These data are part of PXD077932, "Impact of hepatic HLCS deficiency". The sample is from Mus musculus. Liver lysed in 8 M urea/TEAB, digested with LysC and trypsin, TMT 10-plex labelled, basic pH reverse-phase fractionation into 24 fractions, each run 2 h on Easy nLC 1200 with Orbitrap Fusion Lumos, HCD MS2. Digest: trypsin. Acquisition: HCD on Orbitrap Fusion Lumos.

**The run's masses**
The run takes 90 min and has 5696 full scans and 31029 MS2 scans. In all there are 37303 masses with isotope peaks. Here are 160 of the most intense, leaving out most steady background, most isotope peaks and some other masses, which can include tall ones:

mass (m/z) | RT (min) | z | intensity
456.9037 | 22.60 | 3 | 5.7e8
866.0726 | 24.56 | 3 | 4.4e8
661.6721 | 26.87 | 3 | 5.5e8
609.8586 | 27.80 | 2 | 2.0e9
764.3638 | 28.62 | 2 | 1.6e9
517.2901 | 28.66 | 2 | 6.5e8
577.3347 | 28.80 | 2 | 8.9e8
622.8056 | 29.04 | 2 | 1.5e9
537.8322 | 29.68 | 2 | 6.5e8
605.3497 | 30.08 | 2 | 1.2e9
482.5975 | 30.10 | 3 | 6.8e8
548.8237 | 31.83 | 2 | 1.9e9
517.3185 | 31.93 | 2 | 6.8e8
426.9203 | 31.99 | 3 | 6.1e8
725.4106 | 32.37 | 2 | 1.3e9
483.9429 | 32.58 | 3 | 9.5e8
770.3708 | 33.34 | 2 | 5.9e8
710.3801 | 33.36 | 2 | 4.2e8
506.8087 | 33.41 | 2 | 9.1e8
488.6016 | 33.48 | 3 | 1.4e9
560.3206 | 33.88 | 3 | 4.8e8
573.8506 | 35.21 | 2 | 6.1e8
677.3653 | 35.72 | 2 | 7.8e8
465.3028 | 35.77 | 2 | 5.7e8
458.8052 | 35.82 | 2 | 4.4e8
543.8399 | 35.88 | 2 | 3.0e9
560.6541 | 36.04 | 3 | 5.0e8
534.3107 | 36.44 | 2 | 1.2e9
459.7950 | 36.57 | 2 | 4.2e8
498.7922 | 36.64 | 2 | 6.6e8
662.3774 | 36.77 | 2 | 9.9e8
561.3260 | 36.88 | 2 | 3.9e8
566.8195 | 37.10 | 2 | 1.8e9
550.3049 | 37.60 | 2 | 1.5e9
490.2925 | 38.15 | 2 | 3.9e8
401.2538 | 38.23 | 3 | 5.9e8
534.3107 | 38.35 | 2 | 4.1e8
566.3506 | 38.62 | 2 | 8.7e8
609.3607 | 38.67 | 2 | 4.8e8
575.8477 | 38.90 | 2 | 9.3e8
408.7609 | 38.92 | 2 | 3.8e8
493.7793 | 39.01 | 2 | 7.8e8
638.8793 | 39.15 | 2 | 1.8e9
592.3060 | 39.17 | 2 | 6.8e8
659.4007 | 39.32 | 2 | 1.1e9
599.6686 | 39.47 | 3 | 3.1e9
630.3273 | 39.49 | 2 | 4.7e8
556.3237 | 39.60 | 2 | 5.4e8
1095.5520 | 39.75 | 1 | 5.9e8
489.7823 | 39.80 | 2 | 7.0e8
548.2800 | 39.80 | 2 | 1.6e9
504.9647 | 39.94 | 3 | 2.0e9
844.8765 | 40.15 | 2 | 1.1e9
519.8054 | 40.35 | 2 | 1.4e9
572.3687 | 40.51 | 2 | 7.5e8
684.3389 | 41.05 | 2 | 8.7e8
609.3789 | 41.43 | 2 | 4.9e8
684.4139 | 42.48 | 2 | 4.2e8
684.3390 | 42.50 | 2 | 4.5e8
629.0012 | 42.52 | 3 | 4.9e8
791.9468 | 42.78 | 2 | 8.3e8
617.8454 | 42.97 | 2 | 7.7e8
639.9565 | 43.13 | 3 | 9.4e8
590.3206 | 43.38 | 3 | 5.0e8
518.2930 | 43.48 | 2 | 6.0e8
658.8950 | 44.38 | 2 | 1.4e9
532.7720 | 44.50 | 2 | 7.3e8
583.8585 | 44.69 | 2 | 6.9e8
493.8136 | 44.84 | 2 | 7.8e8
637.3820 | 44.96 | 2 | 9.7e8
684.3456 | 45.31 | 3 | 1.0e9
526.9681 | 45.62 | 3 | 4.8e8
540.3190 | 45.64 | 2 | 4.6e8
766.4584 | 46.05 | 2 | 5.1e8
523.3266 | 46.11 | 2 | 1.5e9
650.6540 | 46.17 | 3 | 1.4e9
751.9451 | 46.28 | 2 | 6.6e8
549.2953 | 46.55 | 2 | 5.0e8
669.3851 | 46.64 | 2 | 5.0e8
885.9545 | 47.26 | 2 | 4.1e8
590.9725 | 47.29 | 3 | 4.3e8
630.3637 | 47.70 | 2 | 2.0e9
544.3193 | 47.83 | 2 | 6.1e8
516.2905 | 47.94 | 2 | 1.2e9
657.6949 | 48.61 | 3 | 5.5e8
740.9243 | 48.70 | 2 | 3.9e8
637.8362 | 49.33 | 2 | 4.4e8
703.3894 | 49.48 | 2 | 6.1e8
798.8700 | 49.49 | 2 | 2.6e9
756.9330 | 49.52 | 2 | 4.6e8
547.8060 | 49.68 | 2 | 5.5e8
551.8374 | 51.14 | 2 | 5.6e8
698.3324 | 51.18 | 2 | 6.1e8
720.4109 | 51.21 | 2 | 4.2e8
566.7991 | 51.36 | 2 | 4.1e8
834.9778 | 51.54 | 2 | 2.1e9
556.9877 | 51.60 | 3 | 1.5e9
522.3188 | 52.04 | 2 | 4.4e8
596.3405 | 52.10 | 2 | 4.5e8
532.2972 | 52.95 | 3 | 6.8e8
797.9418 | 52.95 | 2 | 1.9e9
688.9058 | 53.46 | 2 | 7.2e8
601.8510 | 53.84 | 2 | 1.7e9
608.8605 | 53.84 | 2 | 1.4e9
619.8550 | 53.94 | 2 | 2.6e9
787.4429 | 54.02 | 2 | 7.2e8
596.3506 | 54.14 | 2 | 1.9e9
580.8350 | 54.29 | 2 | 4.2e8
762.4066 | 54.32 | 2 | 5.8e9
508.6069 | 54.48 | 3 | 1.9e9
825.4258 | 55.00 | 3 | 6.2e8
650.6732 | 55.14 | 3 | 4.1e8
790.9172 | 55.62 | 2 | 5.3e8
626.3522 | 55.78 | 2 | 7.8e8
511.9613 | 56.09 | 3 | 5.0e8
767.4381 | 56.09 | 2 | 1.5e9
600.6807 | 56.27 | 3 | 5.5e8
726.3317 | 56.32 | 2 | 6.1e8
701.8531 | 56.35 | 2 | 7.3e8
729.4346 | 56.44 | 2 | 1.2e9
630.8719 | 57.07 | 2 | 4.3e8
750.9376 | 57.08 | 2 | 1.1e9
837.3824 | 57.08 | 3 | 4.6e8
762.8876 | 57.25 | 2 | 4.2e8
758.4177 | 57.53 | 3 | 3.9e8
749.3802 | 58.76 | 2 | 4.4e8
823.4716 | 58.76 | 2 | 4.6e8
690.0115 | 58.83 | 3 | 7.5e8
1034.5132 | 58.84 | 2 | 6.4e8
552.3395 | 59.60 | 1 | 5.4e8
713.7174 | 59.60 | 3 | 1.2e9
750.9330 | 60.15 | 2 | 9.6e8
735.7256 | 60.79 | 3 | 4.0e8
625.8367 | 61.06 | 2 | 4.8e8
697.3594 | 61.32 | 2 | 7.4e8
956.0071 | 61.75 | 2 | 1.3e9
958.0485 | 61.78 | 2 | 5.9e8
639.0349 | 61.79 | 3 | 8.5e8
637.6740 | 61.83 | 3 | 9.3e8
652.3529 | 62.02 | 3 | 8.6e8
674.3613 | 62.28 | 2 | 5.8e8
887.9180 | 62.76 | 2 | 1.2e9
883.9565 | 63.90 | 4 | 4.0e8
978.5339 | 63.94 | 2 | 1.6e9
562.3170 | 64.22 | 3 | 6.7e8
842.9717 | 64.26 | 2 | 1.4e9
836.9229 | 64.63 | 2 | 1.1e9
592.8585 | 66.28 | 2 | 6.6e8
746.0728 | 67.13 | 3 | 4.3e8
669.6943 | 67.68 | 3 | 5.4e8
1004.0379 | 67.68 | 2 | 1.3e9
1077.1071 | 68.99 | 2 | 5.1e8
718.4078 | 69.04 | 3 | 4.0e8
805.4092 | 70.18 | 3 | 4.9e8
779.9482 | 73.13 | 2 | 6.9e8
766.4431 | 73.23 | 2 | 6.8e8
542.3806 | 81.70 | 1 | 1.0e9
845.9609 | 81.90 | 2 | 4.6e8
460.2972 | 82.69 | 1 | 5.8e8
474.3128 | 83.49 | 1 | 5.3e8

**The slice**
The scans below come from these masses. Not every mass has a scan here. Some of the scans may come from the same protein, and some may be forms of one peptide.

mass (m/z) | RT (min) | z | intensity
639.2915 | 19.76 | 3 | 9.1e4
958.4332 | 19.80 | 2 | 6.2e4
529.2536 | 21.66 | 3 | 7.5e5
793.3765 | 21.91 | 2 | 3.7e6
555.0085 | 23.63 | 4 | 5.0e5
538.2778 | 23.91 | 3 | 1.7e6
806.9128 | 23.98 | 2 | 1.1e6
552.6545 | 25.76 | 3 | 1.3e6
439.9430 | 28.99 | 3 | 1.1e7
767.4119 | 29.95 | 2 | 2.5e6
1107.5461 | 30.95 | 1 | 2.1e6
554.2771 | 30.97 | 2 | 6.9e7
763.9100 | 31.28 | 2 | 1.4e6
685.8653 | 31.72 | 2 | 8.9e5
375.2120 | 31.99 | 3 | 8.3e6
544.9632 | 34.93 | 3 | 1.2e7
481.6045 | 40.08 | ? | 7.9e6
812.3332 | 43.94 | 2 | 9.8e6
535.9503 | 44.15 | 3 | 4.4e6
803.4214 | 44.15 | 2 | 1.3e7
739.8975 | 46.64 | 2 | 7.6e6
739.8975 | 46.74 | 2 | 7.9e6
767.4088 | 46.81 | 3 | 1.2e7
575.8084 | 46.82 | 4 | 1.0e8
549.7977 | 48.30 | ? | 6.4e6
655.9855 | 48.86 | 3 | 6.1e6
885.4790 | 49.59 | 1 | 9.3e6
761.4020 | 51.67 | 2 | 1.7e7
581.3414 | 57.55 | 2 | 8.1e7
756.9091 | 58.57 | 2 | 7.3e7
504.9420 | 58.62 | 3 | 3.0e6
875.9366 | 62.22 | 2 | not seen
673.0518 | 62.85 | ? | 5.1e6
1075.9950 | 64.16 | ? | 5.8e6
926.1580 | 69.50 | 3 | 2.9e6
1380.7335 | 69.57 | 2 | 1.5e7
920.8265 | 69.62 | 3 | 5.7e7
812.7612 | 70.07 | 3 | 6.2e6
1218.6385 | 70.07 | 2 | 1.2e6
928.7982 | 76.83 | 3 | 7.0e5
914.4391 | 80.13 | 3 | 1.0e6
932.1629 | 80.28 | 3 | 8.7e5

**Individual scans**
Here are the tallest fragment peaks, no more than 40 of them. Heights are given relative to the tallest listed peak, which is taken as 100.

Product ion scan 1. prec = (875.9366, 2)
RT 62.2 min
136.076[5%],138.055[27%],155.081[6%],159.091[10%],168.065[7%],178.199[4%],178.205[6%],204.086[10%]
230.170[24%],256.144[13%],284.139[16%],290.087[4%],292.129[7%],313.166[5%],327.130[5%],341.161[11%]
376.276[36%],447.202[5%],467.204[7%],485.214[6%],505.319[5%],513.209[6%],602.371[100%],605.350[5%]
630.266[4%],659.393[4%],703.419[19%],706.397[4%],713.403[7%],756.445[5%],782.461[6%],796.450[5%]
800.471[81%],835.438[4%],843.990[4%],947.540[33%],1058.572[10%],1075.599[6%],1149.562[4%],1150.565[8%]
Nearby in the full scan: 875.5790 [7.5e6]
Peak annotations:
136.076,Imm-Y
155.081,int. GP
159.091,Imm-W
230.170,cleaved tag
256.144,int. PW-CO
284.139,int. PW
292.129,int. YQ
327.130,b4
341.161,int. GPW
376.276,y1
447.202,int. PWY
485.214,a5
505.319,y2
513.209,b5
602.371,y3
703.419,y4
782.461,y5-H2O
800.471,y5
947.540,y6
1058.572,y7-NH3
1075.599,y7
Rank 1: GDGPWYQFPTPEK(tmt)
Assignment confidence: 99%

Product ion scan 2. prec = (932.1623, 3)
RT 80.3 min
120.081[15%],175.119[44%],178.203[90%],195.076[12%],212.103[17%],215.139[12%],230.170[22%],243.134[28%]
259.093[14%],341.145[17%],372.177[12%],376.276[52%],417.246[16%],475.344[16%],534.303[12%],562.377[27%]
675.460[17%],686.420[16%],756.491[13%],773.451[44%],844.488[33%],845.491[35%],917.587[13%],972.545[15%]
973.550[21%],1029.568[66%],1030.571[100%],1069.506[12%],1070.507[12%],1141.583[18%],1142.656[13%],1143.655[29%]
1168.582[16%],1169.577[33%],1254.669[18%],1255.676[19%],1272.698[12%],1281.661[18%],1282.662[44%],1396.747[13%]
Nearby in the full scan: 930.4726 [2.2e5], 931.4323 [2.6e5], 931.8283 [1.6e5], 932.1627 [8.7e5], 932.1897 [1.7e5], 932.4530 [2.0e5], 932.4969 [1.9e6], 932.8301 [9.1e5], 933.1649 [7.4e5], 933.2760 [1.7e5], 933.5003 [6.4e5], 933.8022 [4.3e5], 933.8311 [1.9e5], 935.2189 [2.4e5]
Peak annotations:
175.119,y1
195.076,b2-NH3
212.103,b2
341.145,b3
372.177,int. LEE
417.246,y3
686.420,y6
773.451,y7
844.488,y8
845.491,y8+i
972.545,y9
1029.568,y10
1069.506,b9
1070.507,b9+i
1142.656,y11
1168.582,b10
1254.669,y12-NH3
1255.676,y12-NH3+i
1281.661,b11
Rank 1: NPEWGLRDTVLLEELGQASGLVLER
Assignment confidence: 99%

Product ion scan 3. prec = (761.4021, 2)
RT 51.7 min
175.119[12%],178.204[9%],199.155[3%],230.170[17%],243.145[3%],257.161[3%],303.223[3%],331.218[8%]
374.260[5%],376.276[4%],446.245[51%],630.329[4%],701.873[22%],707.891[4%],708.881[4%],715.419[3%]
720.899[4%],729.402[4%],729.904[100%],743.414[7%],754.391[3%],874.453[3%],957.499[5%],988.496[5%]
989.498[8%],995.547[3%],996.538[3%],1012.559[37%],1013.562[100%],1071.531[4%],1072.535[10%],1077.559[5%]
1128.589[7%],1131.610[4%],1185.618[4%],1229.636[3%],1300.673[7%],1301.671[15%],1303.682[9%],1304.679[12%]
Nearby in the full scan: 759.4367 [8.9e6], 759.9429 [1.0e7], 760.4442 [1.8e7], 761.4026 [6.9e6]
Peak annotations:
175.119,y1
230.170,cleaved tag
257.161,y2-NH3
303.223,a1
331.218,b1
446.245,b2
630.329,b4
715.419,a5
729.402,p-CH4SO²⁺
743.414,b5
874.453,b6
988.496,b8
1012.559,y10-CH4SO
1071.531,b9-CH4SO
Rank 1: (tmt)-TDPSIMGGM(ox)IVR
Assignment confidence: 98%

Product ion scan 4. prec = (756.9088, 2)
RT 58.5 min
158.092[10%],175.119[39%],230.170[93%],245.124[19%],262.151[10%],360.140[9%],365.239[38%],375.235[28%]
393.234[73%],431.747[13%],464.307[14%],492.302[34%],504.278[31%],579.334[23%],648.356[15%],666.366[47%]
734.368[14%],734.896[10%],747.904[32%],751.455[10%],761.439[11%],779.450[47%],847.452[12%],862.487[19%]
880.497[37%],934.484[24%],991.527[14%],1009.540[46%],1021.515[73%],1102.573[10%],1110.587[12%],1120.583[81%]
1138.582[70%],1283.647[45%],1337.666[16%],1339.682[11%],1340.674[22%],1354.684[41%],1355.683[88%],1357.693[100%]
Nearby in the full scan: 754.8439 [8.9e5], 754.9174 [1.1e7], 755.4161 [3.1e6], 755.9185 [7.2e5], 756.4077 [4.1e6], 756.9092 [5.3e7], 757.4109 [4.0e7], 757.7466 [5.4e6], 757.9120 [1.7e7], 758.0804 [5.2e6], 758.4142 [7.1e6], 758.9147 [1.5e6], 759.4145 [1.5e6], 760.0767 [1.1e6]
Peak annotations:
158.092,y1-NH3
175.119,y1
230.170,cleaved tag
245.124,y2-NH3
262.151,y2
360.140,int. TEE
365.239,a1
375.235,y3
393.234,b1
464.307,a2
492.302,b2
504.278,y4
579.334,b3
648.356,b4-H2O
666.366,b4
734.368,y6
747.904,p-H2O²⁺
751.455,a5
761.439,b5-H2O
779.450,b5
847.452,y7
862.487,b6-H2O
880.497,b6
934.484,y8
991.527,b7-H2O
1009.540,b7
1021.515,y9
1102.573,y10-H2O
1110.587,a8
1120.583,y10
1138.582,b8
Rank 1: (tmt)-YVSSLTEEISR
Assignment confidence: 99%

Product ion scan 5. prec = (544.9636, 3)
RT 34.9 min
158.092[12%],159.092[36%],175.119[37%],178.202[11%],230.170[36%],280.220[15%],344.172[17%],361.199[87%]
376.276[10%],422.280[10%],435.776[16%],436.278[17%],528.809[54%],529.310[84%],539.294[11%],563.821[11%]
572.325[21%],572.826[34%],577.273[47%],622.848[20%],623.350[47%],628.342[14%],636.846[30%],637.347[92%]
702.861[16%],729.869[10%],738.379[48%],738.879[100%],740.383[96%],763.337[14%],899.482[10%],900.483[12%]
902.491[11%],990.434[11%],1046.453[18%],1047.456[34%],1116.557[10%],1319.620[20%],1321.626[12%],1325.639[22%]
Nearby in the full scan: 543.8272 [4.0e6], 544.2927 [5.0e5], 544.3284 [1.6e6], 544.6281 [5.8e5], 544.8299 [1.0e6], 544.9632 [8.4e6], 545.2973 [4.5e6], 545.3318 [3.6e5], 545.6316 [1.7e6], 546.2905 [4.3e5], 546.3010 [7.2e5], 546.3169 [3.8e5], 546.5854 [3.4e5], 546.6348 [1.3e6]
Peak annotations:
158.092,y1-NH3
159.092,Imm-W
175.119,y1
230.170,cleaved tag
344.172,y2-NH3
361.199,y2
435.776,b4²⁺
436.278,b4²⁺+i
528.809,b6²⁺
572.325,b7²⁺
577.273,y4
636.846,b8²⁺
763.337,y6
1046.453,y9
Rank 1: (tmt)-K(tmt)GPEADSEWR
Assignment confidence: 99%

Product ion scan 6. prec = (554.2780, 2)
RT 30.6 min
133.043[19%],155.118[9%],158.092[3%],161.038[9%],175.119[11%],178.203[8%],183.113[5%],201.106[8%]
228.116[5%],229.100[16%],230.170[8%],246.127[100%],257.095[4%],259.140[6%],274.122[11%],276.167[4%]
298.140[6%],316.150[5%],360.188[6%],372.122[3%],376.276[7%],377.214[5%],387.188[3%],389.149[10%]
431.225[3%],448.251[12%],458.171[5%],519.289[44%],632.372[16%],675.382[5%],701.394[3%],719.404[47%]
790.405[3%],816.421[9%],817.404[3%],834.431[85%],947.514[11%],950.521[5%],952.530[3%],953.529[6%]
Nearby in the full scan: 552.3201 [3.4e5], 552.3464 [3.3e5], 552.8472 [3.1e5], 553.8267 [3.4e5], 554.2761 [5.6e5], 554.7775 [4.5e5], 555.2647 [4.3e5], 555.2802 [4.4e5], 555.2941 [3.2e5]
Peak annotations:
133.043,a1
158.092,y1-NH3
175.119,y1
246.127,a2
259.140,y2-NH3
274.122,b2
276.167,y2
298.140,int. LDS-H2O
316.150,int. LDS
360.188,y3-NH3
377.214,y3
387.188,int. DSIA
389.149,b3
431.225,y4-NH3
448.251,y4
458.171,b4-H2O
519.289,y5
632.372,y6
701.394,y7-H2O
719.404,y7
816.421,y8-H2O
817.404,y8-NH3
834.431,y8
947.514,y9
Rank 1: C(cam)LDSIAATTR
Assignment confidence: 99%

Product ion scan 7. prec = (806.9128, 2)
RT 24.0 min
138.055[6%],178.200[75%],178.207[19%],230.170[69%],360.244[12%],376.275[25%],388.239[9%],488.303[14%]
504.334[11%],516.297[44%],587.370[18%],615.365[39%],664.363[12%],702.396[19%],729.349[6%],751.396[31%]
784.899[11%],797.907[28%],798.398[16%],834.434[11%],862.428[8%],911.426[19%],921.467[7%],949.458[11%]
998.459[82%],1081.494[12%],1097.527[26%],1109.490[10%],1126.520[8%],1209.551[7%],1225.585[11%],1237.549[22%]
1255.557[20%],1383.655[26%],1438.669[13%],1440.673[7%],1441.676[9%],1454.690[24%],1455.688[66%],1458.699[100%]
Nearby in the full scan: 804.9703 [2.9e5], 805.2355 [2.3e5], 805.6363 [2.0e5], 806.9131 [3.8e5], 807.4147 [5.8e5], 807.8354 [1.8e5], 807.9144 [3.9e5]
Peak annotations:
230.170,cleaved tag
360.244,a2
376.275,y1
388.239,b2
488.303,a3
504.334,y2
516.297,b3
587.370,a4
615.365,b4
664.363,y3
702.396,b5
751.396,y4
797.907,p-H2O²⁺
798.398,p-NH3²⁺
834.434,a6
862.428,b6
911.426,y5
921.467,a7
949.458,b7
998.459,y6
1081.494,a8
1097.527,y7
1109.490,b8
1209.551,a9
1225.585,y8
1237.549,b9
Rank 1: (tmt)-GTQVSC(cam)SC(cam)QK(tmt)
Assignment confidence: 99%

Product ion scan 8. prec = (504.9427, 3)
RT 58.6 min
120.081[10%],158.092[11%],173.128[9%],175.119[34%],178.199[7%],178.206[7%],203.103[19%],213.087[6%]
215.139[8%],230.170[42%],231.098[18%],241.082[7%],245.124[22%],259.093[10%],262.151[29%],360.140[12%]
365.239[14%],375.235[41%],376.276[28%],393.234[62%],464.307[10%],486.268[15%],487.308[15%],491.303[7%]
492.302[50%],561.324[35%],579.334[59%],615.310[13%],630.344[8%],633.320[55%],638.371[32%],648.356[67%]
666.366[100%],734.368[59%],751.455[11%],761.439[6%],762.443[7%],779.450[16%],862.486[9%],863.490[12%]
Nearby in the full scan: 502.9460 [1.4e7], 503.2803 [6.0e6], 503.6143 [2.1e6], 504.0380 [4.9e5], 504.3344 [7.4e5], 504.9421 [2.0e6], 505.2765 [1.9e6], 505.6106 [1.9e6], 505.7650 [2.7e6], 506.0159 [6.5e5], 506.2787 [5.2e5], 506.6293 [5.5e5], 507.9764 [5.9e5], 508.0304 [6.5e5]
The same neutral mass as scan 4, at another charge and at about the same time. Shared peaks include scan 4's b2, b3, b4, b5, y1, y2, y3 and y6.
Peak annotations:
158.092,y1-NH3
175.119,y1
203.103,int. TE-CO
213.087,int. TE-H2O
215.139,int. LT
230.170,cleaved tag
231.098,int. TE
241.082,int. EE-H2O
245.124,y2-NH3
259.093,int. EE
262.151,y2
360.140,int. TEE
365.239,a1
375.235,y3
393.234,b1
464.307,a2
486.268,y4-H2O
492.302,b2
561.324,b3-H2O
579.334,b3
615.310,y5-H2O
633.320,y5
638.371,a4
648.356,b4-H2O
666.366,b4
734.368,y6
751.455,a5
761.439,b5-H2O
779.450,b5
862.486,b6-H2O
Rank 1: (tmt)-YVSSLTEEISR
Assignment confidence: 99%

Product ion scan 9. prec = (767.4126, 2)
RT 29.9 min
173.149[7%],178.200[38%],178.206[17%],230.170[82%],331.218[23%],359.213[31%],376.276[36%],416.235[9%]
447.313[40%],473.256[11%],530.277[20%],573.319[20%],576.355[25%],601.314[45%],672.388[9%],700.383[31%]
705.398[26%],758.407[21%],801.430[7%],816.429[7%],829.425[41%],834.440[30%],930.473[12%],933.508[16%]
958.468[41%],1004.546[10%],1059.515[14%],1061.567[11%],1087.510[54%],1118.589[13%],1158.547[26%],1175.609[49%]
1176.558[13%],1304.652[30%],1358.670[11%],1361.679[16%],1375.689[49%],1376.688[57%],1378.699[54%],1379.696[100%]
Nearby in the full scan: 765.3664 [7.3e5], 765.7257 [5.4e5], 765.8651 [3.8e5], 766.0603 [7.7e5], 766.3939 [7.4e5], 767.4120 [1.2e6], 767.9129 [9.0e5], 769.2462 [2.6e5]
Peak annotations:
230.170,cleaved tag
331.218,a1
359.213,b1
376.276,y1
416.235,b2
447.313,y2
473.256,b3
530.277,b4
573.319,a5
576.355,y3
601.314,b5
672.388,a6
700.383,b6
705.398,y4
758.407,p-H2O²⁺
801.430,a7
816.429,y5-H2O
829.425,b7
834.440,y5
930.473,a8
933.508,y6
958.468,b8
1004.546,y7
1059.515,a9
1061.567,y8
1087.510,b9
1118.589,y9
1158.547,b10
1175.609,y10
Rank 1: (tmt)-EGGGAVEEEAK(tmt)
Assignment confidence: 99%

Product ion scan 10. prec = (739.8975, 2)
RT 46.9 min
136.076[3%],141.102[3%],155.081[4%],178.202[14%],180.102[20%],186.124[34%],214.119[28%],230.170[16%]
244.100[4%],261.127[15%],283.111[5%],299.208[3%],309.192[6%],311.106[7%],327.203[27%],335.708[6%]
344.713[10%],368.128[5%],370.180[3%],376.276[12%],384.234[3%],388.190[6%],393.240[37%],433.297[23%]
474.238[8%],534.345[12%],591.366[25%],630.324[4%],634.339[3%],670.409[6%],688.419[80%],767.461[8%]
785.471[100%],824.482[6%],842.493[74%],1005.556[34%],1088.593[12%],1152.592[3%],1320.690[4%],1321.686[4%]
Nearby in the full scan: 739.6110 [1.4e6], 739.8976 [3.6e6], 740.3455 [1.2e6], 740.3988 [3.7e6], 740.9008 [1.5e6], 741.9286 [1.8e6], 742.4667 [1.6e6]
Peak annotations:
136.076,Imm-Y
155.081,int. GP
186.124,a2
214.119,b2
230.170,cleaved tag
261.127,int. LM(ox)
283.111,int. M(ox)Y-CO
299.208,a3
309.192,b3-H2O
311.106,int. M(ox)Y
327.203,b3
368.128,int. M(ox)YG
376.276,y1
384.234,y6-H2O²⁺
393.240,y6²⁺
433.297,y2
474.238,b4
534.345,y3
591.366,y4
630.324,b6-CH4SO
670.409,y5-H2O
688.419,y5
767.461,y6-H2O
785.471,y6
824.482,y7-H2O
842.493,y7
1005.556,y8
1088.593,y9-CH4SO
1152.592,y9
Rank 1: NVLM(ox)YGPPGTGK(tmt)
Assignment confidence: 99%

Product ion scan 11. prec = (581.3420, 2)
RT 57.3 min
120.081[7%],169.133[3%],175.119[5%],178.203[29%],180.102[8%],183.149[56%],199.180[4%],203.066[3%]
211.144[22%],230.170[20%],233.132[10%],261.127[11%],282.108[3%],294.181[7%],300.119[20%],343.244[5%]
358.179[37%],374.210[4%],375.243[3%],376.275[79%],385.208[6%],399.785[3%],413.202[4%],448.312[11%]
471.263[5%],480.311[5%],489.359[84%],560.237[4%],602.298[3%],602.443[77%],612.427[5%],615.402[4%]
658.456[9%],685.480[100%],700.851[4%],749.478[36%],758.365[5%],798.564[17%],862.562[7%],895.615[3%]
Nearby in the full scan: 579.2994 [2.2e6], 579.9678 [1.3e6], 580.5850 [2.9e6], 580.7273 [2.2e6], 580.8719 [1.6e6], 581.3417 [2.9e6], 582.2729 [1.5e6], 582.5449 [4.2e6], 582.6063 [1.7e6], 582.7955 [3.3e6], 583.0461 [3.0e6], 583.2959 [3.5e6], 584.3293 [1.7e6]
Peak annotations:
183.149,int. PI-CO
203.066,b2
211.144,int. PI
230.170,cleaved tag
233.132,int. IM(ox)-CO
261.127,int. IM(ox)
282.108,b3-H2O
300.119,b3
343.244,y4-CH4SO²⁺
358.179,int. PIM(ox)
374.210,int. IM(ox)L
375.243,y4²⁺
376.275,y1
385.208,a4
413.202,b4
448.312,y6-CH4SO²⁺
471.263,int. PIM(ox)L
480.311,y6²⁺
489.359,y2
560.237,b5
602.443,y3
685.480,y4-CH4SO
749.478,y4
798.564,y5-CH4SO
862.562,y5
895.615,y6-CH4SO
Rank 1: SDPIM(ox)LLK(tmt)
Assignment confidence: 99%

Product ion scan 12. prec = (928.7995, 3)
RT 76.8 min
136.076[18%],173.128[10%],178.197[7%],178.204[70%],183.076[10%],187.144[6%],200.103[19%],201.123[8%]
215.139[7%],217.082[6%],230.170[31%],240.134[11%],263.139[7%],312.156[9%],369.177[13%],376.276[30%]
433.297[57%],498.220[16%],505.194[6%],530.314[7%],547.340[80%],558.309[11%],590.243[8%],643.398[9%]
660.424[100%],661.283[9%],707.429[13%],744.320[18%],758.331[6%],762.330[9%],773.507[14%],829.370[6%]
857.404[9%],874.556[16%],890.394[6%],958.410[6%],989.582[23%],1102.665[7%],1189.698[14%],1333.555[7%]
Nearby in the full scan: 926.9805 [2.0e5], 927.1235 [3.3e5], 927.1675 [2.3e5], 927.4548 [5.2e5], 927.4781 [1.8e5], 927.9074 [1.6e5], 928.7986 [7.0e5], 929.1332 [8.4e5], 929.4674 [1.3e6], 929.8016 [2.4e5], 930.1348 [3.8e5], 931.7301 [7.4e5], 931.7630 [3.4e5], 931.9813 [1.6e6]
Peak annotations:
136.076,Imm-Y
173.128,int. SI-CO
183.076,b2-NH3
187.144,int. TL-CO
200.103,b2
201.123,int. SI
215.139,int. TL
217.082,int. SE
230.170,cleaved tag
240.134,int. PAA
369.177,int. EPAA
376.276,y1
433.297,y2
498.220,int. PAAEE
530.314,y3-NH3
547.340,y3
590.243,b6
643.398,y4-NH3
660.424,y4
661.283,int. PAAEEY
758.331,b8
773.507,y5
829.370,b9
874.556,y6
958.410,b10
989.582,y7
1102.665,y8
1189.698,y9
1333.555,b13-H2O
Rank 1: AQSSSEPAAEEYTLMSIDTIINGK(tmt)
Assignment confidence: 99%

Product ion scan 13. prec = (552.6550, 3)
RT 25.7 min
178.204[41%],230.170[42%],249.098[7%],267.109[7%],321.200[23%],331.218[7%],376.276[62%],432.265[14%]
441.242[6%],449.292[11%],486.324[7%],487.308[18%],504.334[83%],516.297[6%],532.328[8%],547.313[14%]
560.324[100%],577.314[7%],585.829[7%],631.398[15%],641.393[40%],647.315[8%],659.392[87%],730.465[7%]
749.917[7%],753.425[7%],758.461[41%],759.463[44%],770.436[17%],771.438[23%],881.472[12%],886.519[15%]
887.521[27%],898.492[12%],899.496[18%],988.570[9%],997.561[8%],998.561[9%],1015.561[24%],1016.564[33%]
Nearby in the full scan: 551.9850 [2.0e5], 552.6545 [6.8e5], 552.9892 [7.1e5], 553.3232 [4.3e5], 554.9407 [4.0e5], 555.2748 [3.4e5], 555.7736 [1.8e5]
Peak annotations:
230.170,cleaved tag
249.098,int. EH-H2O
267.109,int. EH
321.200,y3²⁺
331.218,b1
376.276,y1
432.265,b2
486.324,y2-H2O
487.308,y2-NH3
504.334,y2
532.328,a3
560.324,b3
631.398,a4
641.393,y3
659.392,b4
730.465,a5
758.461,b5
770.436,y4
881.472,y5-NH3
886.519,b6
898.492,y5
997.561,y6
998.561,y6+i
1015.561,b7
Rank 1: (tmt)-TTQVVQEHQK(tmt)
Assignment confidence: 99%

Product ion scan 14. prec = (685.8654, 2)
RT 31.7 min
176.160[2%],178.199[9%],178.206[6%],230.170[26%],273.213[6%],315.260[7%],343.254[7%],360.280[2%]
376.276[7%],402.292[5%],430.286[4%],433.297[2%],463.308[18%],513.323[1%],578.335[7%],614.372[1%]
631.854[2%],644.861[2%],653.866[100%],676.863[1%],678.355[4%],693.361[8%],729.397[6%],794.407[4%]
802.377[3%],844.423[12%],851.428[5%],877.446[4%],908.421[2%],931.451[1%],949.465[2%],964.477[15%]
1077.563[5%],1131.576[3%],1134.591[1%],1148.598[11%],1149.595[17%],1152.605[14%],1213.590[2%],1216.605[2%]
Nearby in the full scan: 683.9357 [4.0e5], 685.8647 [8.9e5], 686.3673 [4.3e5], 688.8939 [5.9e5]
Peak annotations:
230.170,cleaved tag
315.260,a1
343.254,b1
376.276,y1
402.292,a2
430.286,b2
463.308,y2
513.323,b3-CH4SO
578.335,y3
614.372,b4-CH4SO
653.866,p-CH4SO²⁺
676.863,p-H2O²⁺
693.361,y4
729.397,b5-CH4SO
794.407,y5
844.423,b6-CH4SO
877.446,y6-CH4SO
908.421,b6
931.451,b7-CH4SO
964.477,y7-CH4SO
Rank 1: (tmt)-LSM(ox)TDDSK(tmt)
Assignment confidence: 99%

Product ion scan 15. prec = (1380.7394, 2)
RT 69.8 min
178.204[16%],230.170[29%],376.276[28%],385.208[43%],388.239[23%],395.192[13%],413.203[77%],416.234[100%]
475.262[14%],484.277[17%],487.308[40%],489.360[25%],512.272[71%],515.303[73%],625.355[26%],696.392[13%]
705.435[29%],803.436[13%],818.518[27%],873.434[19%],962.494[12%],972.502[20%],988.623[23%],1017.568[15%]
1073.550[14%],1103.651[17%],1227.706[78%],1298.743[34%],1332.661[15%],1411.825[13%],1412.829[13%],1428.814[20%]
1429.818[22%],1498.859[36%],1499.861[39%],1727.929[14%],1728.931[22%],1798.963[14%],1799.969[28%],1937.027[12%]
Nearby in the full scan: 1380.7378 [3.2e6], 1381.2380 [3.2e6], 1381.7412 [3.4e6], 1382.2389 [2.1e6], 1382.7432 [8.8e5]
Peak annotations:
230.170,cleaved tag
376.276,y1
388.239,a2
413.203,int. SPLD
416.234,b2
487.308,a3
489.360,y2
515.303,b3
705.435,y4
818.518,y5
873.434,b6
972.502,b7
988.623,y7
1073.550,b8
1103.651,y8
1332.661,b11
1428.814,y11
1429.818,y11+i
Rank 1: (tmt)-GEVPC(cam)TVTTASPLDDAVLSELK(tmt)
Assignment confidence: 99%

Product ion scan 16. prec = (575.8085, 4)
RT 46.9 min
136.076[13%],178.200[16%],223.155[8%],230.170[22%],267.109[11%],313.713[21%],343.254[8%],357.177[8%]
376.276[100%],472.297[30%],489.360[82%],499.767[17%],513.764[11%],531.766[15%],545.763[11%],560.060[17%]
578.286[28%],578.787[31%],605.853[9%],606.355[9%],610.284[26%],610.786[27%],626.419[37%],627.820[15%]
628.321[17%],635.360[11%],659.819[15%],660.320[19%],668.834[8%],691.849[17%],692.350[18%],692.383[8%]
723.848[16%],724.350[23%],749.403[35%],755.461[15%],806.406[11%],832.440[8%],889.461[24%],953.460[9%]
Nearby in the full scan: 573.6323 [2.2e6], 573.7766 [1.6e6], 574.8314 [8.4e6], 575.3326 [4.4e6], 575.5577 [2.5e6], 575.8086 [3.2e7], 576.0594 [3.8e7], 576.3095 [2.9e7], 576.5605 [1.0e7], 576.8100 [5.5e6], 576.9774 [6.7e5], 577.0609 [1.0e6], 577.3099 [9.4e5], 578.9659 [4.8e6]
Peak annotations:
136.076,Imm-Y
230.170,cleaved tag
267.109,int. HE
313.713,y3²⁺
343.254,b1
357.177,int. EVQ
376.276,y1
472.297,b2
489.360,y2
545.763,b8²⁺
605.853,y8²⁺
606.355,y8²⁺+i
610.284,b9²⁺
610.786,b9²⁺+i
626.419,y3
635.360,b3
659.819,b10²⁺
660.320,b10²⁺+i
692.383,b4
723.848,b11²⁺
724.350,b11²⁺+i
749.403,b5
755.461,y4
832.440,b6-CH4SO
889.461,b7-CH4SO
953.460,b7
Rank 1: (tmt)-LEYGGM(ox)GHEVQVEHIK(tmt)
Assignment confidence: 99%

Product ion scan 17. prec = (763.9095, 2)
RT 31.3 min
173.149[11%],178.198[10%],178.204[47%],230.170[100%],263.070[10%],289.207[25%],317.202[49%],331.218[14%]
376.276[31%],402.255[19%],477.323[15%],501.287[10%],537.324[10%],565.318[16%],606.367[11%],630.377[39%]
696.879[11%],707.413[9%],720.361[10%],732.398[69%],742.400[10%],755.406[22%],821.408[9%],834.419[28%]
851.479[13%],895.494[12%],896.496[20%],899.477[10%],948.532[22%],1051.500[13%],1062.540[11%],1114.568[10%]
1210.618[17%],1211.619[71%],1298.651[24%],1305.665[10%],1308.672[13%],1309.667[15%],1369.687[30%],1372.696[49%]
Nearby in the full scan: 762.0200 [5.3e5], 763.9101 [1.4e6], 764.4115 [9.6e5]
Peak annotations:
230.170,cleaved tag
289.207,a1
317.202,b1
376.276,y1
477.323,y2
501.287,b3
606.367,y3
707.413,y4
895.494,y6
1210.618,y9
Rank 1: (tmt)-SPSMSTTETK(tmt)
Assignment confidence: 99%

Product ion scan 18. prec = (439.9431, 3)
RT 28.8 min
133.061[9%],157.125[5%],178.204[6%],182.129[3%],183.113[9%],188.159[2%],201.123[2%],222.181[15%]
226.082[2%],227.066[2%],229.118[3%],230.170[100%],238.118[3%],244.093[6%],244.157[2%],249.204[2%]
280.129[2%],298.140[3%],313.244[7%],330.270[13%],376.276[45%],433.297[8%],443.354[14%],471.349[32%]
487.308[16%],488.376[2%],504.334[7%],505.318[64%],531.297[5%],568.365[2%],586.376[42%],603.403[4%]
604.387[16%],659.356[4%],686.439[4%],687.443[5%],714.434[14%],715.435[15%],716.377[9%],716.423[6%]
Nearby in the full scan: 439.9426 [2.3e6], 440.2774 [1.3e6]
Peak annotations:
201.123,int. LD-CO
229.118,int. LD
230.170,cleaved tag
244.093,int. DQ
244.157,y2-H2O²⁺
330.270,a1
376.276,y1
443.354,a2
471.349,b2
487.308,y2-H2O
505.318,y2
568.365,b3-H2O
586.376,b3
604.387,y3
686.439,a4
714.434,b4
Rank 1: K(tmt)LDQVEK(tmt)
Assignment confidence: 80%

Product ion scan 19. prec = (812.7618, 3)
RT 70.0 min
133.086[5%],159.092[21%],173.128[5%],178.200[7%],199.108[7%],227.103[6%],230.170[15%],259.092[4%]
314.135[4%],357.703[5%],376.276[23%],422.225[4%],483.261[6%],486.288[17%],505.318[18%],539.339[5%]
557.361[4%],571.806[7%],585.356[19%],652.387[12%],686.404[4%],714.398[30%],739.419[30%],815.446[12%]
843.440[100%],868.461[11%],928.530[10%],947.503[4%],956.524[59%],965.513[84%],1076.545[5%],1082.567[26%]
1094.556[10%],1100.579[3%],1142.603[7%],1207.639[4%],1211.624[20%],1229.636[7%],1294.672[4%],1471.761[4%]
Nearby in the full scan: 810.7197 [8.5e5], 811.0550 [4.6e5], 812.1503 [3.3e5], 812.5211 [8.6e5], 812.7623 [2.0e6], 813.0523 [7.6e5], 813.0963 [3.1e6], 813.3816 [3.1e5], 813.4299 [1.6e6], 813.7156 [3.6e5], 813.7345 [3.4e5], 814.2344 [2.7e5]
Peak annotations:
159.092,Imm-W
199.108,int. EP-CO
227.103,int. EP
230.170,cleaved tag
259.092,int. EE
314.135,int. PES
376.276,y1
483.261,y6²⁺
486.288,b3
505.318,y2
557.361,a4
585.356,b4
652.387,y3
686.404,a5
714.398,b5
739.419,y4
815.446,a6
843.440,b6
868.461,y5
928.530,a7
947.503,y6-H2O
956.524,b7
965.513,y6
1076.545,y7-H2O
1094.556,y7
1142.603,b8
1207.639,y8
1211.624,b9-H2O
1229.636,b9
1294.672,y9
1471.761,b11
Rank 1: (tmt)-GAQVEEIWSLEPESFEK(tmt)
Assignment confidence: 99%

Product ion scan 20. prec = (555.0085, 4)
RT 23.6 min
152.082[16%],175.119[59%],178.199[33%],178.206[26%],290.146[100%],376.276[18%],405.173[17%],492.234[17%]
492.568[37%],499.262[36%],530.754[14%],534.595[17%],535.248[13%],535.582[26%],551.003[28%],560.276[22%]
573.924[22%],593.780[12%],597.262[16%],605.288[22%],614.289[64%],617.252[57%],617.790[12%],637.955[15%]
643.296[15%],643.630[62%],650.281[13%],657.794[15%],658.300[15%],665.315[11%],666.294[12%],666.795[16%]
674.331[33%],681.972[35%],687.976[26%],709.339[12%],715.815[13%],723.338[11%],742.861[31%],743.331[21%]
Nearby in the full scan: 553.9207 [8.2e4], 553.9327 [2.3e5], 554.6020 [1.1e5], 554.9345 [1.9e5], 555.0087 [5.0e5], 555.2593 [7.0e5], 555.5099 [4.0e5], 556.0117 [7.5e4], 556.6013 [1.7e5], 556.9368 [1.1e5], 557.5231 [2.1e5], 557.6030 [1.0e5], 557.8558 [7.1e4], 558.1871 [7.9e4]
Peak annotations:
175.119,y1
290.146,y2
405.173,y3
492.234,y12³⁺
499.262,b5
530.754,y9²⁺
535.248,y13³⁺
535.582,y13³⁺+i
597.262,b6-NH3
614.289,b6
617.252,y5
643.296,b17³⁺
666.294,b12²⁺
666.795,b12²⁺+i
743.331,b7
Rank 1: RLGGDDEERESSLRPDDDR
Assignment confidence: 99%

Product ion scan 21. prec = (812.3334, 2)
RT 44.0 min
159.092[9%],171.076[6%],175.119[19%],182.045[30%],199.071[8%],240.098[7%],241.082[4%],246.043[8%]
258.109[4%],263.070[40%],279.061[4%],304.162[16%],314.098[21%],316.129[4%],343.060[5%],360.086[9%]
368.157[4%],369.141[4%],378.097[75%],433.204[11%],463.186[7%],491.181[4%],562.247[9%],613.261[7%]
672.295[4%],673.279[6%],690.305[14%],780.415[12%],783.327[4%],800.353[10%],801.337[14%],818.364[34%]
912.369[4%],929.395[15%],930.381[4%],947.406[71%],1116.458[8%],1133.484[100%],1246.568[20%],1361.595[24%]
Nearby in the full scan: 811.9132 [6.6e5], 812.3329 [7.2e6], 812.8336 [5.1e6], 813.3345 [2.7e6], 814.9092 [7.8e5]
Peak annotations:
159.092,Imm-W
175.119,y1
199.071,b2-CH4SO
240.098,int. EQ-H2O
258.109,int. EQ
263.070,b2
304.162,y2
314.098,b3-CH4SO
316.129,int. WE
360.086,b3-H2O
378.097,b3
433.204,y3
463.186,a4
491.181,b4
562.247,y4
613.261,b5-CH4SO
672.295,y5-H2O
673.279,y5-NH3
690.305,y5
800.353,y6-H2O
801.337,y6-NH3
818.364,y6
929.395,y7-H2O
930.381,y7-NH3
947.406,y7
1116.458,y8-NH3
1133.484,y8
1246.568,y9
1361.595,y10
Rank 1: DM(ox)DLWEQQEEER
Assignment confidence: 99%

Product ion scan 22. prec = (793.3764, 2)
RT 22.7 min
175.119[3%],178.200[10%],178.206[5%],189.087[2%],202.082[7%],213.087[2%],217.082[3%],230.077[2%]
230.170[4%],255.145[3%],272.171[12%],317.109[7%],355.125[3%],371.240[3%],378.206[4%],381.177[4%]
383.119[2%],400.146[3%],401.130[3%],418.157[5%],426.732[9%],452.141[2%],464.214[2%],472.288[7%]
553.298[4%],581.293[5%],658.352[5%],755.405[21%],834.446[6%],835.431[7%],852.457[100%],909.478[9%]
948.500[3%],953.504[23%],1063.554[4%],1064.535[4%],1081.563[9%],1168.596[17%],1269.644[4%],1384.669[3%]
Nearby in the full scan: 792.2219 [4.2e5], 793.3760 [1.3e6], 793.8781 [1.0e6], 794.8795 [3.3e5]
Peak annotations:
175.119,y1
189.087,int. TS
202.082,b2
217.082,int. DT
230.077,int. ND
255.145,y2-NH3
272.171,y2
317.109,b3
371.240,y3
378.206,y7²⁺
381.177,int. PPGE
400.146,b4-H2O
401.130,b4-NH3
418.157,b4
426.732,y8²⁺
472.288,y4
581.293,int. PPGETV
658.352,y6
755.405,y7
834.446,y8-H2O
835.431,y8-NH3
852.457,y8
953.504,y9
1063.554,y10-H2O
1064.535,y10-NH3
1081.563,y10
1168.596,y11
1269.644,y12
1384.669,y13
Rank 1: SNDTSQTPPGETVPR
Assignment confidence: 99%

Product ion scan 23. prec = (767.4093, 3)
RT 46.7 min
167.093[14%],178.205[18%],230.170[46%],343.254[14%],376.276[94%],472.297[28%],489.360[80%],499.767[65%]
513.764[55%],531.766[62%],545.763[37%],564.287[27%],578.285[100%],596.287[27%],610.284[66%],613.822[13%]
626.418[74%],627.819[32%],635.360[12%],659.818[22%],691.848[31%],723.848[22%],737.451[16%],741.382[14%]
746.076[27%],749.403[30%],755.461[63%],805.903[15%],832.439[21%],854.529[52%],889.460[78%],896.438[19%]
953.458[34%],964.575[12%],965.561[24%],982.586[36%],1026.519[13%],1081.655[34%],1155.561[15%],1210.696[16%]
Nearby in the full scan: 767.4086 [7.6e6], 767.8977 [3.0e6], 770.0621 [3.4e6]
The same neutral mass as scan 16, in a different charge state and at about the same time. The peaks in common include that scan's b8²⁺, b9²⁺, b10²⁺, b11²⁺, y1, y2, y3 and y4.
Peak annotations:
230.170,cleaved tag
343.254,b1
376.276,y1
472.297,b2
489.360,y2
545.763,b8²⁺
610.284,b9²⁺
626.418,y3
635.360,b3
659.818,b10²⁺
723.848,b11²⁺
737.451,y4-H2O
746.076,p-CH4SO³⁺
749.403,b5
755.461,y4
832.439,b6-CH4SO
854.529,y5
889.460,b7-CH4SO
896.438,b6
953.458,b7
964.575,y6-H2O
965.561,y6-NH3
982.586,y6
1026.519,b8-CH4SO
1081.655,y7
1155.561,b9-CH4SO
1210.696,y8
Rank 1: (tmt)-LEYGGM(ox)GHEVQVEHIK(tmt)
Assignment confidence: 99%

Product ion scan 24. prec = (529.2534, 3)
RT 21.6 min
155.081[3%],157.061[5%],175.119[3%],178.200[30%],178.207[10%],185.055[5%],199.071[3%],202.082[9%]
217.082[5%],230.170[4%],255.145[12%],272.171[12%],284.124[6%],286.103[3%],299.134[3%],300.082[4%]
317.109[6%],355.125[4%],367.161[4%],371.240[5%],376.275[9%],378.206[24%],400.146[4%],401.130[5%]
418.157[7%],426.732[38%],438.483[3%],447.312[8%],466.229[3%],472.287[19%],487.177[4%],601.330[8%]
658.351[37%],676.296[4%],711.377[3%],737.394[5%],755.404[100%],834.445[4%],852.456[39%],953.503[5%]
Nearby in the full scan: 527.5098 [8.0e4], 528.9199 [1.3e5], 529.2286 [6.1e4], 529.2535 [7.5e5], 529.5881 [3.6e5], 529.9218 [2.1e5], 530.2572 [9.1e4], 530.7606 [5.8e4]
Same neutral mass as scan 22, at another charge. Recurring here: scan 22's y3, y4, y6, y7, y7²⁺, y8, y8²⁺ and y9.
Peak annotations:
155.081,int. PG
175.119,y1
185.055,b2-NH3
199.071,int. DT-H2O
202.082,b2
217.082,int. DT
255.145,y2-NH3
272.171,y2
284.124,int. PGE
300.082,b3-NH3
317.109,b3
371.240,y3
378.206,y7²⁺
400.146,b4-H2O
401.130,b4-NH3
418.157,b4
426.732,y8²⁺
472.287,y4
487.177,b5-H2O
601.330,y5
658.351,y6
737.394,y7-H2O
755.404,y7
834.445,y8-H2O
852.456,y8
953.503,y9
Rank 1: SNDTSQTPPGETVPR
Assignment confidence: 99%

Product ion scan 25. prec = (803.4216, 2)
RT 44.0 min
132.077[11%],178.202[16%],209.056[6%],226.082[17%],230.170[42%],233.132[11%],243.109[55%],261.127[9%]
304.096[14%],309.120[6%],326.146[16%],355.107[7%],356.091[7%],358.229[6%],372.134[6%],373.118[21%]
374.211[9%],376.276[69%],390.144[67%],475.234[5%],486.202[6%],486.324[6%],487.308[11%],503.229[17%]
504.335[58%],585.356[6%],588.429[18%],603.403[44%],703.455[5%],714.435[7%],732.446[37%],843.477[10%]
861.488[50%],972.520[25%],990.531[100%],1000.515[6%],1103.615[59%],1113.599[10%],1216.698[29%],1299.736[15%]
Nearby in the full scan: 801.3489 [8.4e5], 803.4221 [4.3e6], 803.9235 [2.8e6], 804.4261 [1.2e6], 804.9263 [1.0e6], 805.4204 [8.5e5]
Peak annotations:
226.082,b2-NH3
230.170,cleaved tag
233.132,int. M(ox)L-CO
243.109,b2
261.127,int. M(ox)L
326.146,b3-CH4SO
372.134,b3-H2O
373.118,b3-NH3
374.211,int. M(ox)LI
376.276,y1
390.144,b3
475.234,a4
486.202,b4-NH3
486.324,y2-H2O
487.308,y2-NH3
503.229,b4
504.335,y2
603.403,y3
714.435,y4-H2O
732.446,y4
843.477,y5-H2O
861.488,y5
972.520,y6-H2O
990.531,y6
1103.615,y7
1216.698,y8
1299.736,y9-CH4SO
Rank 1: NQM(ox)LIEEEVQK(tmt)
Assignment confidence: 99%

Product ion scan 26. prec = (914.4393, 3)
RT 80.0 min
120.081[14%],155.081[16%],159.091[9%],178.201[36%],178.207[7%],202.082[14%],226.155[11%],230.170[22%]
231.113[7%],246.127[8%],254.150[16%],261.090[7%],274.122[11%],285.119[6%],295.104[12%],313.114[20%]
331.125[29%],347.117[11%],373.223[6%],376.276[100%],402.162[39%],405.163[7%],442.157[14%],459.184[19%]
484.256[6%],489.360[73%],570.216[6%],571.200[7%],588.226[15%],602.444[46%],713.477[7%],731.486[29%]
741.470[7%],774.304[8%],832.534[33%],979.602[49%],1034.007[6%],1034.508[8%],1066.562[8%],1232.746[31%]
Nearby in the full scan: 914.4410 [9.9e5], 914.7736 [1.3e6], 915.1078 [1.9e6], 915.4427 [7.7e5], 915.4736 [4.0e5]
Peak annotations:
120.081,Imm-F
155.081,int. PG
159.091,Imm-W
202.082,int. SN
230.170,cleaved tag
246.127,int. C(cam)L-CO
254.150,int. PGV
261.090,int. ME
274.122,int. C(cam)L
313.114,b3-H2O
331.125,b3
347.117,int. WC(cam)
376.276,y1
402.162,b4
405.163,int. C(cam)LM
442.157,b5-NH3
459.184,b5
489.360,y2
570.216,b6-H2O
571.200,b6-NH3
588.226,b6
602.444,y3
713.477,y4-H2O
731.486,y4
774.304,b7
832.534,y5
979.602,y6
1232.746,y9
Rank 1: (ac)-SSNAGEWC(cam)LMESDPGVFTELIK(tmt)
Assignment confidence: 99%

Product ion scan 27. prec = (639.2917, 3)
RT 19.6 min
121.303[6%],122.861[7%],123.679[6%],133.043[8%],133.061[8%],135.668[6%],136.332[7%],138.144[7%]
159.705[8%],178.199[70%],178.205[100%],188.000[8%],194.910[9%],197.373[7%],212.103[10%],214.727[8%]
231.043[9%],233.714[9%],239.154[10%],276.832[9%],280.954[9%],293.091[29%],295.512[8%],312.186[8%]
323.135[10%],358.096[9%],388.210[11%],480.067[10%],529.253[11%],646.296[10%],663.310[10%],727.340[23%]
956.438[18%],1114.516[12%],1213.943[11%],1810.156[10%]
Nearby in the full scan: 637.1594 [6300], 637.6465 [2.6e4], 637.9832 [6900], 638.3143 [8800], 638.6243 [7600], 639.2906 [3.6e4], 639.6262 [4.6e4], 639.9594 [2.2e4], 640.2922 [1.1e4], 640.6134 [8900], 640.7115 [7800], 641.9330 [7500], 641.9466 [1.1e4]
Peak annotations:
133.043,Imm-C(cam)
133.061,y1
293.091,y2
529.253,b7²⁺
663.310,b10²⁺
727.340,b4
956.438,b6
1114.516,b8
Rank 1: (tmt)-HAEC(cam)TQTGPNQAVC(cam)N
Assignment confidence: 99%

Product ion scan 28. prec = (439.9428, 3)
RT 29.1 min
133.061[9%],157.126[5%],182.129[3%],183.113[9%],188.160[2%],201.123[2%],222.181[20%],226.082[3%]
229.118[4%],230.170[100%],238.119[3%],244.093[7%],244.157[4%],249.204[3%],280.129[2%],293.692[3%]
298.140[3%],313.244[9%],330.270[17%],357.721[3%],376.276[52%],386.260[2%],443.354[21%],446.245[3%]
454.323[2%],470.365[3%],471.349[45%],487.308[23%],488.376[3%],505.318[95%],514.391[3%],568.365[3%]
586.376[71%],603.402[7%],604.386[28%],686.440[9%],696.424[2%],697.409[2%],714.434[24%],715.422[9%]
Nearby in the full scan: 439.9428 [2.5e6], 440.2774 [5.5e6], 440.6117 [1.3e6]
Peak annotations:
201.123,int. LD-CO
229.118,int. LD
230.170,cleaved tag
244.093,int. DQ
244.157,y2-H2O²⁺
293.692,b3²⁺
330.270,a1
357.721,b4²⁺
376.276,y1
443.354,a2
454.323,b2-NH3
471.349,b2
487.308,y2-H2O
505.318,y2
568.365,b3-H2O
586.376,b3
604.386,y3
686.440,a4
696.424,b4-H2O
697.409,b4-NH3
714.434,b4
715.422,y4-NH3
Rank 1: K(tmt)LDQVEK(tmt)
Assignment confidence: 75%
Other candidates: (tmt)-KLDQVEK(tmt) - 10%
Same sequence; the site is what is uncertain.

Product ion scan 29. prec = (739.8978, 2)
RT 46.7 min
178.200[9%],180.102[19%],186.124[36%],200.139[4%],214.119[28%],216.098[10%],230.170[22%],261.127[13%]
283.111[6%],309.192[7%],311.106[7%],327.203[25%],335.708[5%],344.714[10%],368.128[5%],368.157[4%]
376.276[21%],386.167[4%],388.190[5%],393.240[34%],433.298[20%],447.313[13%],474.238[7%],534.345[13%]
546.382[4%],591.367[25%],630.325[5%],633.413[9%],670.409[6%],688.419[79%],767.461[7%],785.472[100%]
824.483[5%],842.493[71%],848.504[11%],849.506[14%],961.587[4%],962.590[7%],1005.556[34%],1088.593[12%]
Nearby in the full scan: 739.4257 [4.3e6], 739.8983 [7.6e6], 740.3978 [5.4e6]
Same precursor as scan 10 and at about the same time. Recurring here: scan 10's y2, y3, y4, y5, y6, y6²⁺, y7 and y8.
Peak annotations:
186.124,a2
214.119,b2
216.098,int. GTG
230.170,cleaved tag
261.127,int. LM(ox)
283.111,int. M(ox)Y-CO
309.192,b3-H2O
311.106,int. M(ox)Y
327.203,b3
368.128,int. M(ox)YG
376.276,y1
393.240,y6²⁺
433.298,y2
474.238,b4
534.345,y3
591.367,y4
630.325,b6-CH4SO
670.409,y5-H2O
688.419,y5
767.461,y6-H2O
785.472,y6
824.483,y7-H2O
842.493,y7
1005.556,y8
1088.593,y9-CH4SO
Rank 1: NVLM(ox)YGPPGTGK(tmt)
Assignment confidence: 99%

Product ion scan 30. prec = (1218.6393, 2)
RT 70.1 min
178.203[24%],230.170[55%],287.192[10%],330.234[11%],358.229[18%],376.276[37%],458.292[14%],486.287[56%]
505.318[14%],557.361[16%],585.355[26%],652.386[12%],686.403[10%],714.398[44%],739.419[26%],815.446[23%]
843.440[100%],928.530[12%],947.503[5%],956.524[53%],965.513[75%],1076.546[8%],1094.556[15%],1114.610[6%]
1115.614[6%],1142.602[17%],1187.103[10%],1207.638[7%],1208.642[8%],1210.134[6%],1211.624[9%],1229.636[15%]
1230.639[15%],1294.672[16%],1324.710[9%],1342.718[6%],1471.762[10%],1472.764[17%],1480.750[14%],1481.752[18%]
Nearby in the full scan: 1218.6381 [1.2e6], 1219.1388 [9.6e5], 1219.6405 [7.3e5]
The same neutral mass as scan 19, at another charge and at about the same time. Recurring here: scan 19's y1, y2, y3, y4, y6, y7, y8 and y9.
Peak annotations:
230.170,cleaved tag
287.192,b1
330.234,a2
358.229,b2
376.276,y1
458.292,a3
486.287,b3
505.318,y2
557.361,a4
585.355,b4
652.386,y3
686.403,a5
714.398,b5
739.419,y4
815.446,a6
843.440,b6
928.530,a7
947.503,y6-H2O
956.524,b7
965.513,y6
1076.546,y7-H2O
1094.556,y7
1114.610,a8
1115.614,a8+i
1142.602,b8
1207.638,y8
1208.642,y8+i
1210.134,p-NH3²⁺
1211.624,b9-H2O
1229.636,b9
1230.639,b9+i
1294.672,y9
1324.710,b10-H2O
1342.718,b10
1471.762,b11
1472.764,b11+i
1480.750,y10
1481.752,y10+i
Rank 1: (tmt)-GAQVEEIWSLEPESFEK(tmt)
Assignment confidence: 99%

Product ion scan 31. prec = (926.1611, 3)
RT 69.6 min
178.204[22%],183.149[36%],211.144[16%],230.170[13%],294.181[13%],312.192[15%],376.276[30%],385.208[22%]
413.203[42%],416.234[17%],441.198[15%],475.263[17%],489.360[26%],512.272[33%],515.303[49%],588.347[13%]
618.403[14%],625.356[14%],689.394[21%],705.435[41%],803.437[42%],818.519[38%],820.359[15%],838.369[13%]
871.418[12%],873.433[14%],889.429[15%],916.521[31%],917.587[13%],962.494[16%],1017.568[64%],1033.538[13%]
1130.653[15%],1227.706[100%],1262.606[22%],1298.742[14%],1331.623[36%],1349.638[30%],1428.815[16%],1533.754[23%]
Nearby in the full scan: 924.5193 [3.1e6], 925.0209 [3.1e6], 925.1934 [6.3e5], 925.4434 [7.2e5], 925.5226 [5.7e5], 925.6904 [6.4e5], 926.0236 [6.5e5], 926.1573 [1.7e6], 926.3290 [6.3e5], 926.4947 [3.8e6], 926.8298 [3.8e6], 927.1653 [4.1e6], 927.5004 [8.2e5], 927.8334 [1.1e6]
Peak annotations:
230.170,cleaved tag
376.276,y1
413.203,int. SPLD
416.234,b2
441.198,int. PLDD
489.360,y2
515.303,b3
618.403,y3
705.435,y4
818.519,y5
871.418,b6-H2O
889.429,b6
917.587,y6
1428.815,y11
Rank 1: (tmt)-GEVP(ox)C(cam)TVTTASPLDDAVLSELK(tmt)
Assignment confidence: 40%

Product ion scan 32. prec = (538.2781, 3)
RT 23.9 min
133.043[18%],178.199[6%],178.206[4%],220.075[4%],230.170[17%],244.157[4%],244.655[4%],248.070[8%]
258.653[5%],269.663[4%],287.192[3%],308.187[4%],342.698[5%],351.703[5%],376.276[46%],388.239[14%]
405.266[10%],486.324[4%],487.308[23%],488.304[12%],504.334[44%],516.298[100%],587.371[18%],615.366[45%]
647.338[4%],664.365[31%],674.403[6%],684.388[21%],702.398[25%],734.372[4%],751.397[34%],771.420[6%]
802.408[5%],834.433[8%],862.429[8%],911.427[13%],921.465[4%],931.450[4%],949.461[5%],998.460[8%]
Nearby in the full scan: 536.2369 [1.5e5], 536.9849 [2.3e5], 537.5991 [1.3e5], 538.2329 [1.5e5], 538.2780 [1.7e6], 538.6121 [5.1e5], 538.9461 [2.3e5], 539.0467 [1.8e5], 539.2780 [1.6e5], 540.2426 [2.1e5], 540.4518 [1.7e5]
The same neutral mass as scan 7, at another charge and at about the same time. The peaks in common include that scan's b6, b7, y1, y2, y3, y4, y5 and y6.
Peak annotations:
133.043,Imm-C(cam)
220.075,int. SC(cam)-CO
230.170,cleaved tag
244.157,y2-NH3²⁺
248.070,int. SC(cam)
287.192,b1
376.276,y1
388.239,b2
486.324,y2-H2O
487.308,y2-NH3
488.304,a3
504.334,y2
516.298,b3
587.371,a4
615.366,b4
647.338,y3-NH3
664.365,y3
674.403,a5
684.388,b5-H2O
702.398,b5
734.372,y4-NH3
751.397,y4
834.433,a6
862.429,b6
911.427,y5
921.465,a7
931.450,b7-H2O
949.461,b7
998.460,y6
Rank 1: (tmt)-GTQVSC(cam)SC(cam)QK(tmt)
Assignment confidence: 99%

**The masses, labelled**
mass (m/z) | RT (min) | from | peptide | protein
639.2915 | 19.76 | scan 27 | (tmt)-HAEC(cam)TQTGPNQAVC(cam)N | Stab2
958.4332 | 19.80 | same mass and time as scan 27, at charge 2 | (tmt)-HAEC(cam)TQTGPNQAVC(cam)N | Stab2
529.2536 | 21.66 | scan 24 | SNDTSQTPPGETVPR | Cast
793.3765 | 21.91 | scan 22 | SNDTSQTPPGETVPR | Cast
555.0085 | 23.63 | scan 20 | RLGGDDEERESSLRPDDDR | Eif3a
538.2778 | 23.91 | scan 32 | (tmt)-GTQVSC(cam)SC(cam)QK(tmt) | Stab2
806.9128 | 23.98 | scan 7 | (tmt)-GTQVSC(cam)SC(cam)QK(tmt) | Stab2
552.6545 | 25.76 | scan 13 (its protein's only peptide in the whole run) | (tmt)-TTQVVQEHQK(tmt) | Galns (rests on one peptide)
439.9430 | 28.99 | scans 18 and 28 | K(tmt)LDQVEK(tmt) (uncertain) | Atp5po, if the peptide is right
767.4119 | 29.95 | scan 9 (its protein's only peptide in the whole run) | (tmt)-EGGGAVEEEAK(tmt) | Smarcc2 (rests on one peptide)
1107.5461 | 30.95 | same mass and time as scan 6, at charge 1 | C(cam)LDSIAATTR | Mettl26
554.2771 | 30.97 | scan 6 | C(cam)LDSIAATTR | Mettl26
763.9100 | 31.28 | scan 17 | (tmt)-SPSMSTTETK(tmt) | Cast
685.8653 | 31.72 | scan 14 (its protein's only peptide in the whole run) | (tmt)-LSM(ox)TDDSK(tmt) | Birc6 (rests on one peptide)
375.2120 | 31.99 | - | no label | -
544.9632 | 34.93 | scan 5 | (tmt)-K(tmt)GPEADSEWR | Eif3a
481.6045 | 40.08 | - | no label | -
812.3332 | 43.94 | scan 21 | DM(ox)DLWEQQEEER | Eif3a
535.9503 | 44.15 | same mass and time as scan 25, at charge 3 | NQM(ox)LIEEEVQK(tmt) | Uchl5
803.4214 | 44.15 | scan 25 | NQM(ox)LIEEEVQK(tmt) | Uchl5
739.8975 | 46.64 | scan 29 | NVLM(ox)YGPPGTGK(tmt) | Atad3a
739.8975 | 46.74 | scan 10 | NVLM(ox)YGPPGTGK(tmt) | Atad3a
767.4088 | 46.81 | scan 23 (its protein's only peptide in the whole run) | (tmt)-LEYGGM(ox)GHEVQVEHIK(tmt) | Cmbl (rests on one peptide)
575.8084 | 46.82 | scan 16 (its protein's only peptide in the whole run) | (tmt)-LEYGGM(ox)GHEVQVEHIK(tmt) | Cmbl (rests on one peptide)
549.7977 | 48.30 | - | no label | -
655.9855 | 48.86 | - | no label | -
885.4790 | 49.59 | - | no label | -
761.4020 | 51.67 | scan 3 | (tmt)-TDPSIMGGM(ox)IVR | Atp5po
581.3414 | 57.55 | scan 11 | SDPIM(ox)LLK(tmt) | Pdha1
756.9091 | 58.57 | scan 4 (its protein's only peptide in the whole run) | (tmt)-YVSSLTEEISR | Lman1 (rests on one peptide)
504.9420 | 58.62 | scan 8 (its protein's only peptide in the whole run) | (tmt)-YVSSLTEEISR | Lman1 (rests on one peptide)
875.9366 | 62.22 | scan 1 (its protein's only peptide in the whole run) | GDGPWYQFPTPEK(tmt) | Ndufb5 (rests on one peptide)
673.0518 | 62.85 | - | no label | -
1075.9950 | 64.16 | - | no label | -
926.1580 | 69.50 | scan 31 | (tmt)-GEVP(ox)C(cam)TVTTASPLDDAVLSELK(tmt) (only a guess) | Atp5po, if the peptide is right
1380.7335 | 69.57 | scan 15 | (tmt)-GEVPC(cam)TVTTASPLDDAVLSELK(tmt) | Atp5po
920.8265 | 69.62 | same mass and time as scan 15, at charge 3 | (tmt)-GEVPC(cam)TVTTASPLDDAVLSELK(tmt) | Atp5po
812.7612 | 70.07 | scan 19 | (tmt)-GAQVEEIWSLEPESFEK(tmt) | Uchl5
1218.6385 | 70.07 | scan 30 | (tmt)-GAQVEEIWSLEPESFEK(tmt) | Uchl5
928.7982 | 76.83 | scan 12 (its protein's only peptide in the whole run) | AQSSSEPAAEEYTLMSIDTIINGK(tmt) | Gclc (rests on one peptide)
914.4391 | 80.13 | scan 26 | (ac)-SSNAGEWC(cam)LMESDPGVFTELIK(tmt) | Uchl5
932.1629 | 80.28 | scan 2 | NPEWGLRDTVLLEELGQASGLVLER | Mettl26

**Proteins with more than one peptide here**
- Scans 2 and 6: 2 peptides of Methyltransferase-like 26 (Mettl26, Q9DCS2). These scans cover residues 63-72 and 164-188 of its 204 residues.
- Scans 3 and 15: 2 peptides of ATP synthase peripheral stalk subunit OSCP, mitochondrial (Atp5po, Q9DB20). These scans cover residues 137-158 and 177-188 of its 213 residues. Scans 18, 28 and 31 may belong here too.
- Scans 5, 20 and 21: 3 peptides of Eukaryotic translation initiation factor 3 subunit A (Eif3a, P23116). These scans cover residues 721-732, 901-910 and 938-956 of its 1344 residues.
- Scans 7, 27 and 32: 2 peptides of Stabilin-2 (Stab2, Q8R4U0). These scans cover residues 1534-1548 and 2111-2120 of its 2559 residues.
- Scans 17, 22 and 24: 2 peptides of Calpastatin (Cast, P51125). These scans cover residues 81-90 and 473-487 of its 788 residues.
- Scans 19, 25, 26 and 30: 3 peptides of Ubiquitin carboxyl-terminal hydrolase isozyme L5 (Uchl5, Q9WUP7). These scans cover residues 2-23, 29-45 and 267-277 of its 329 residues.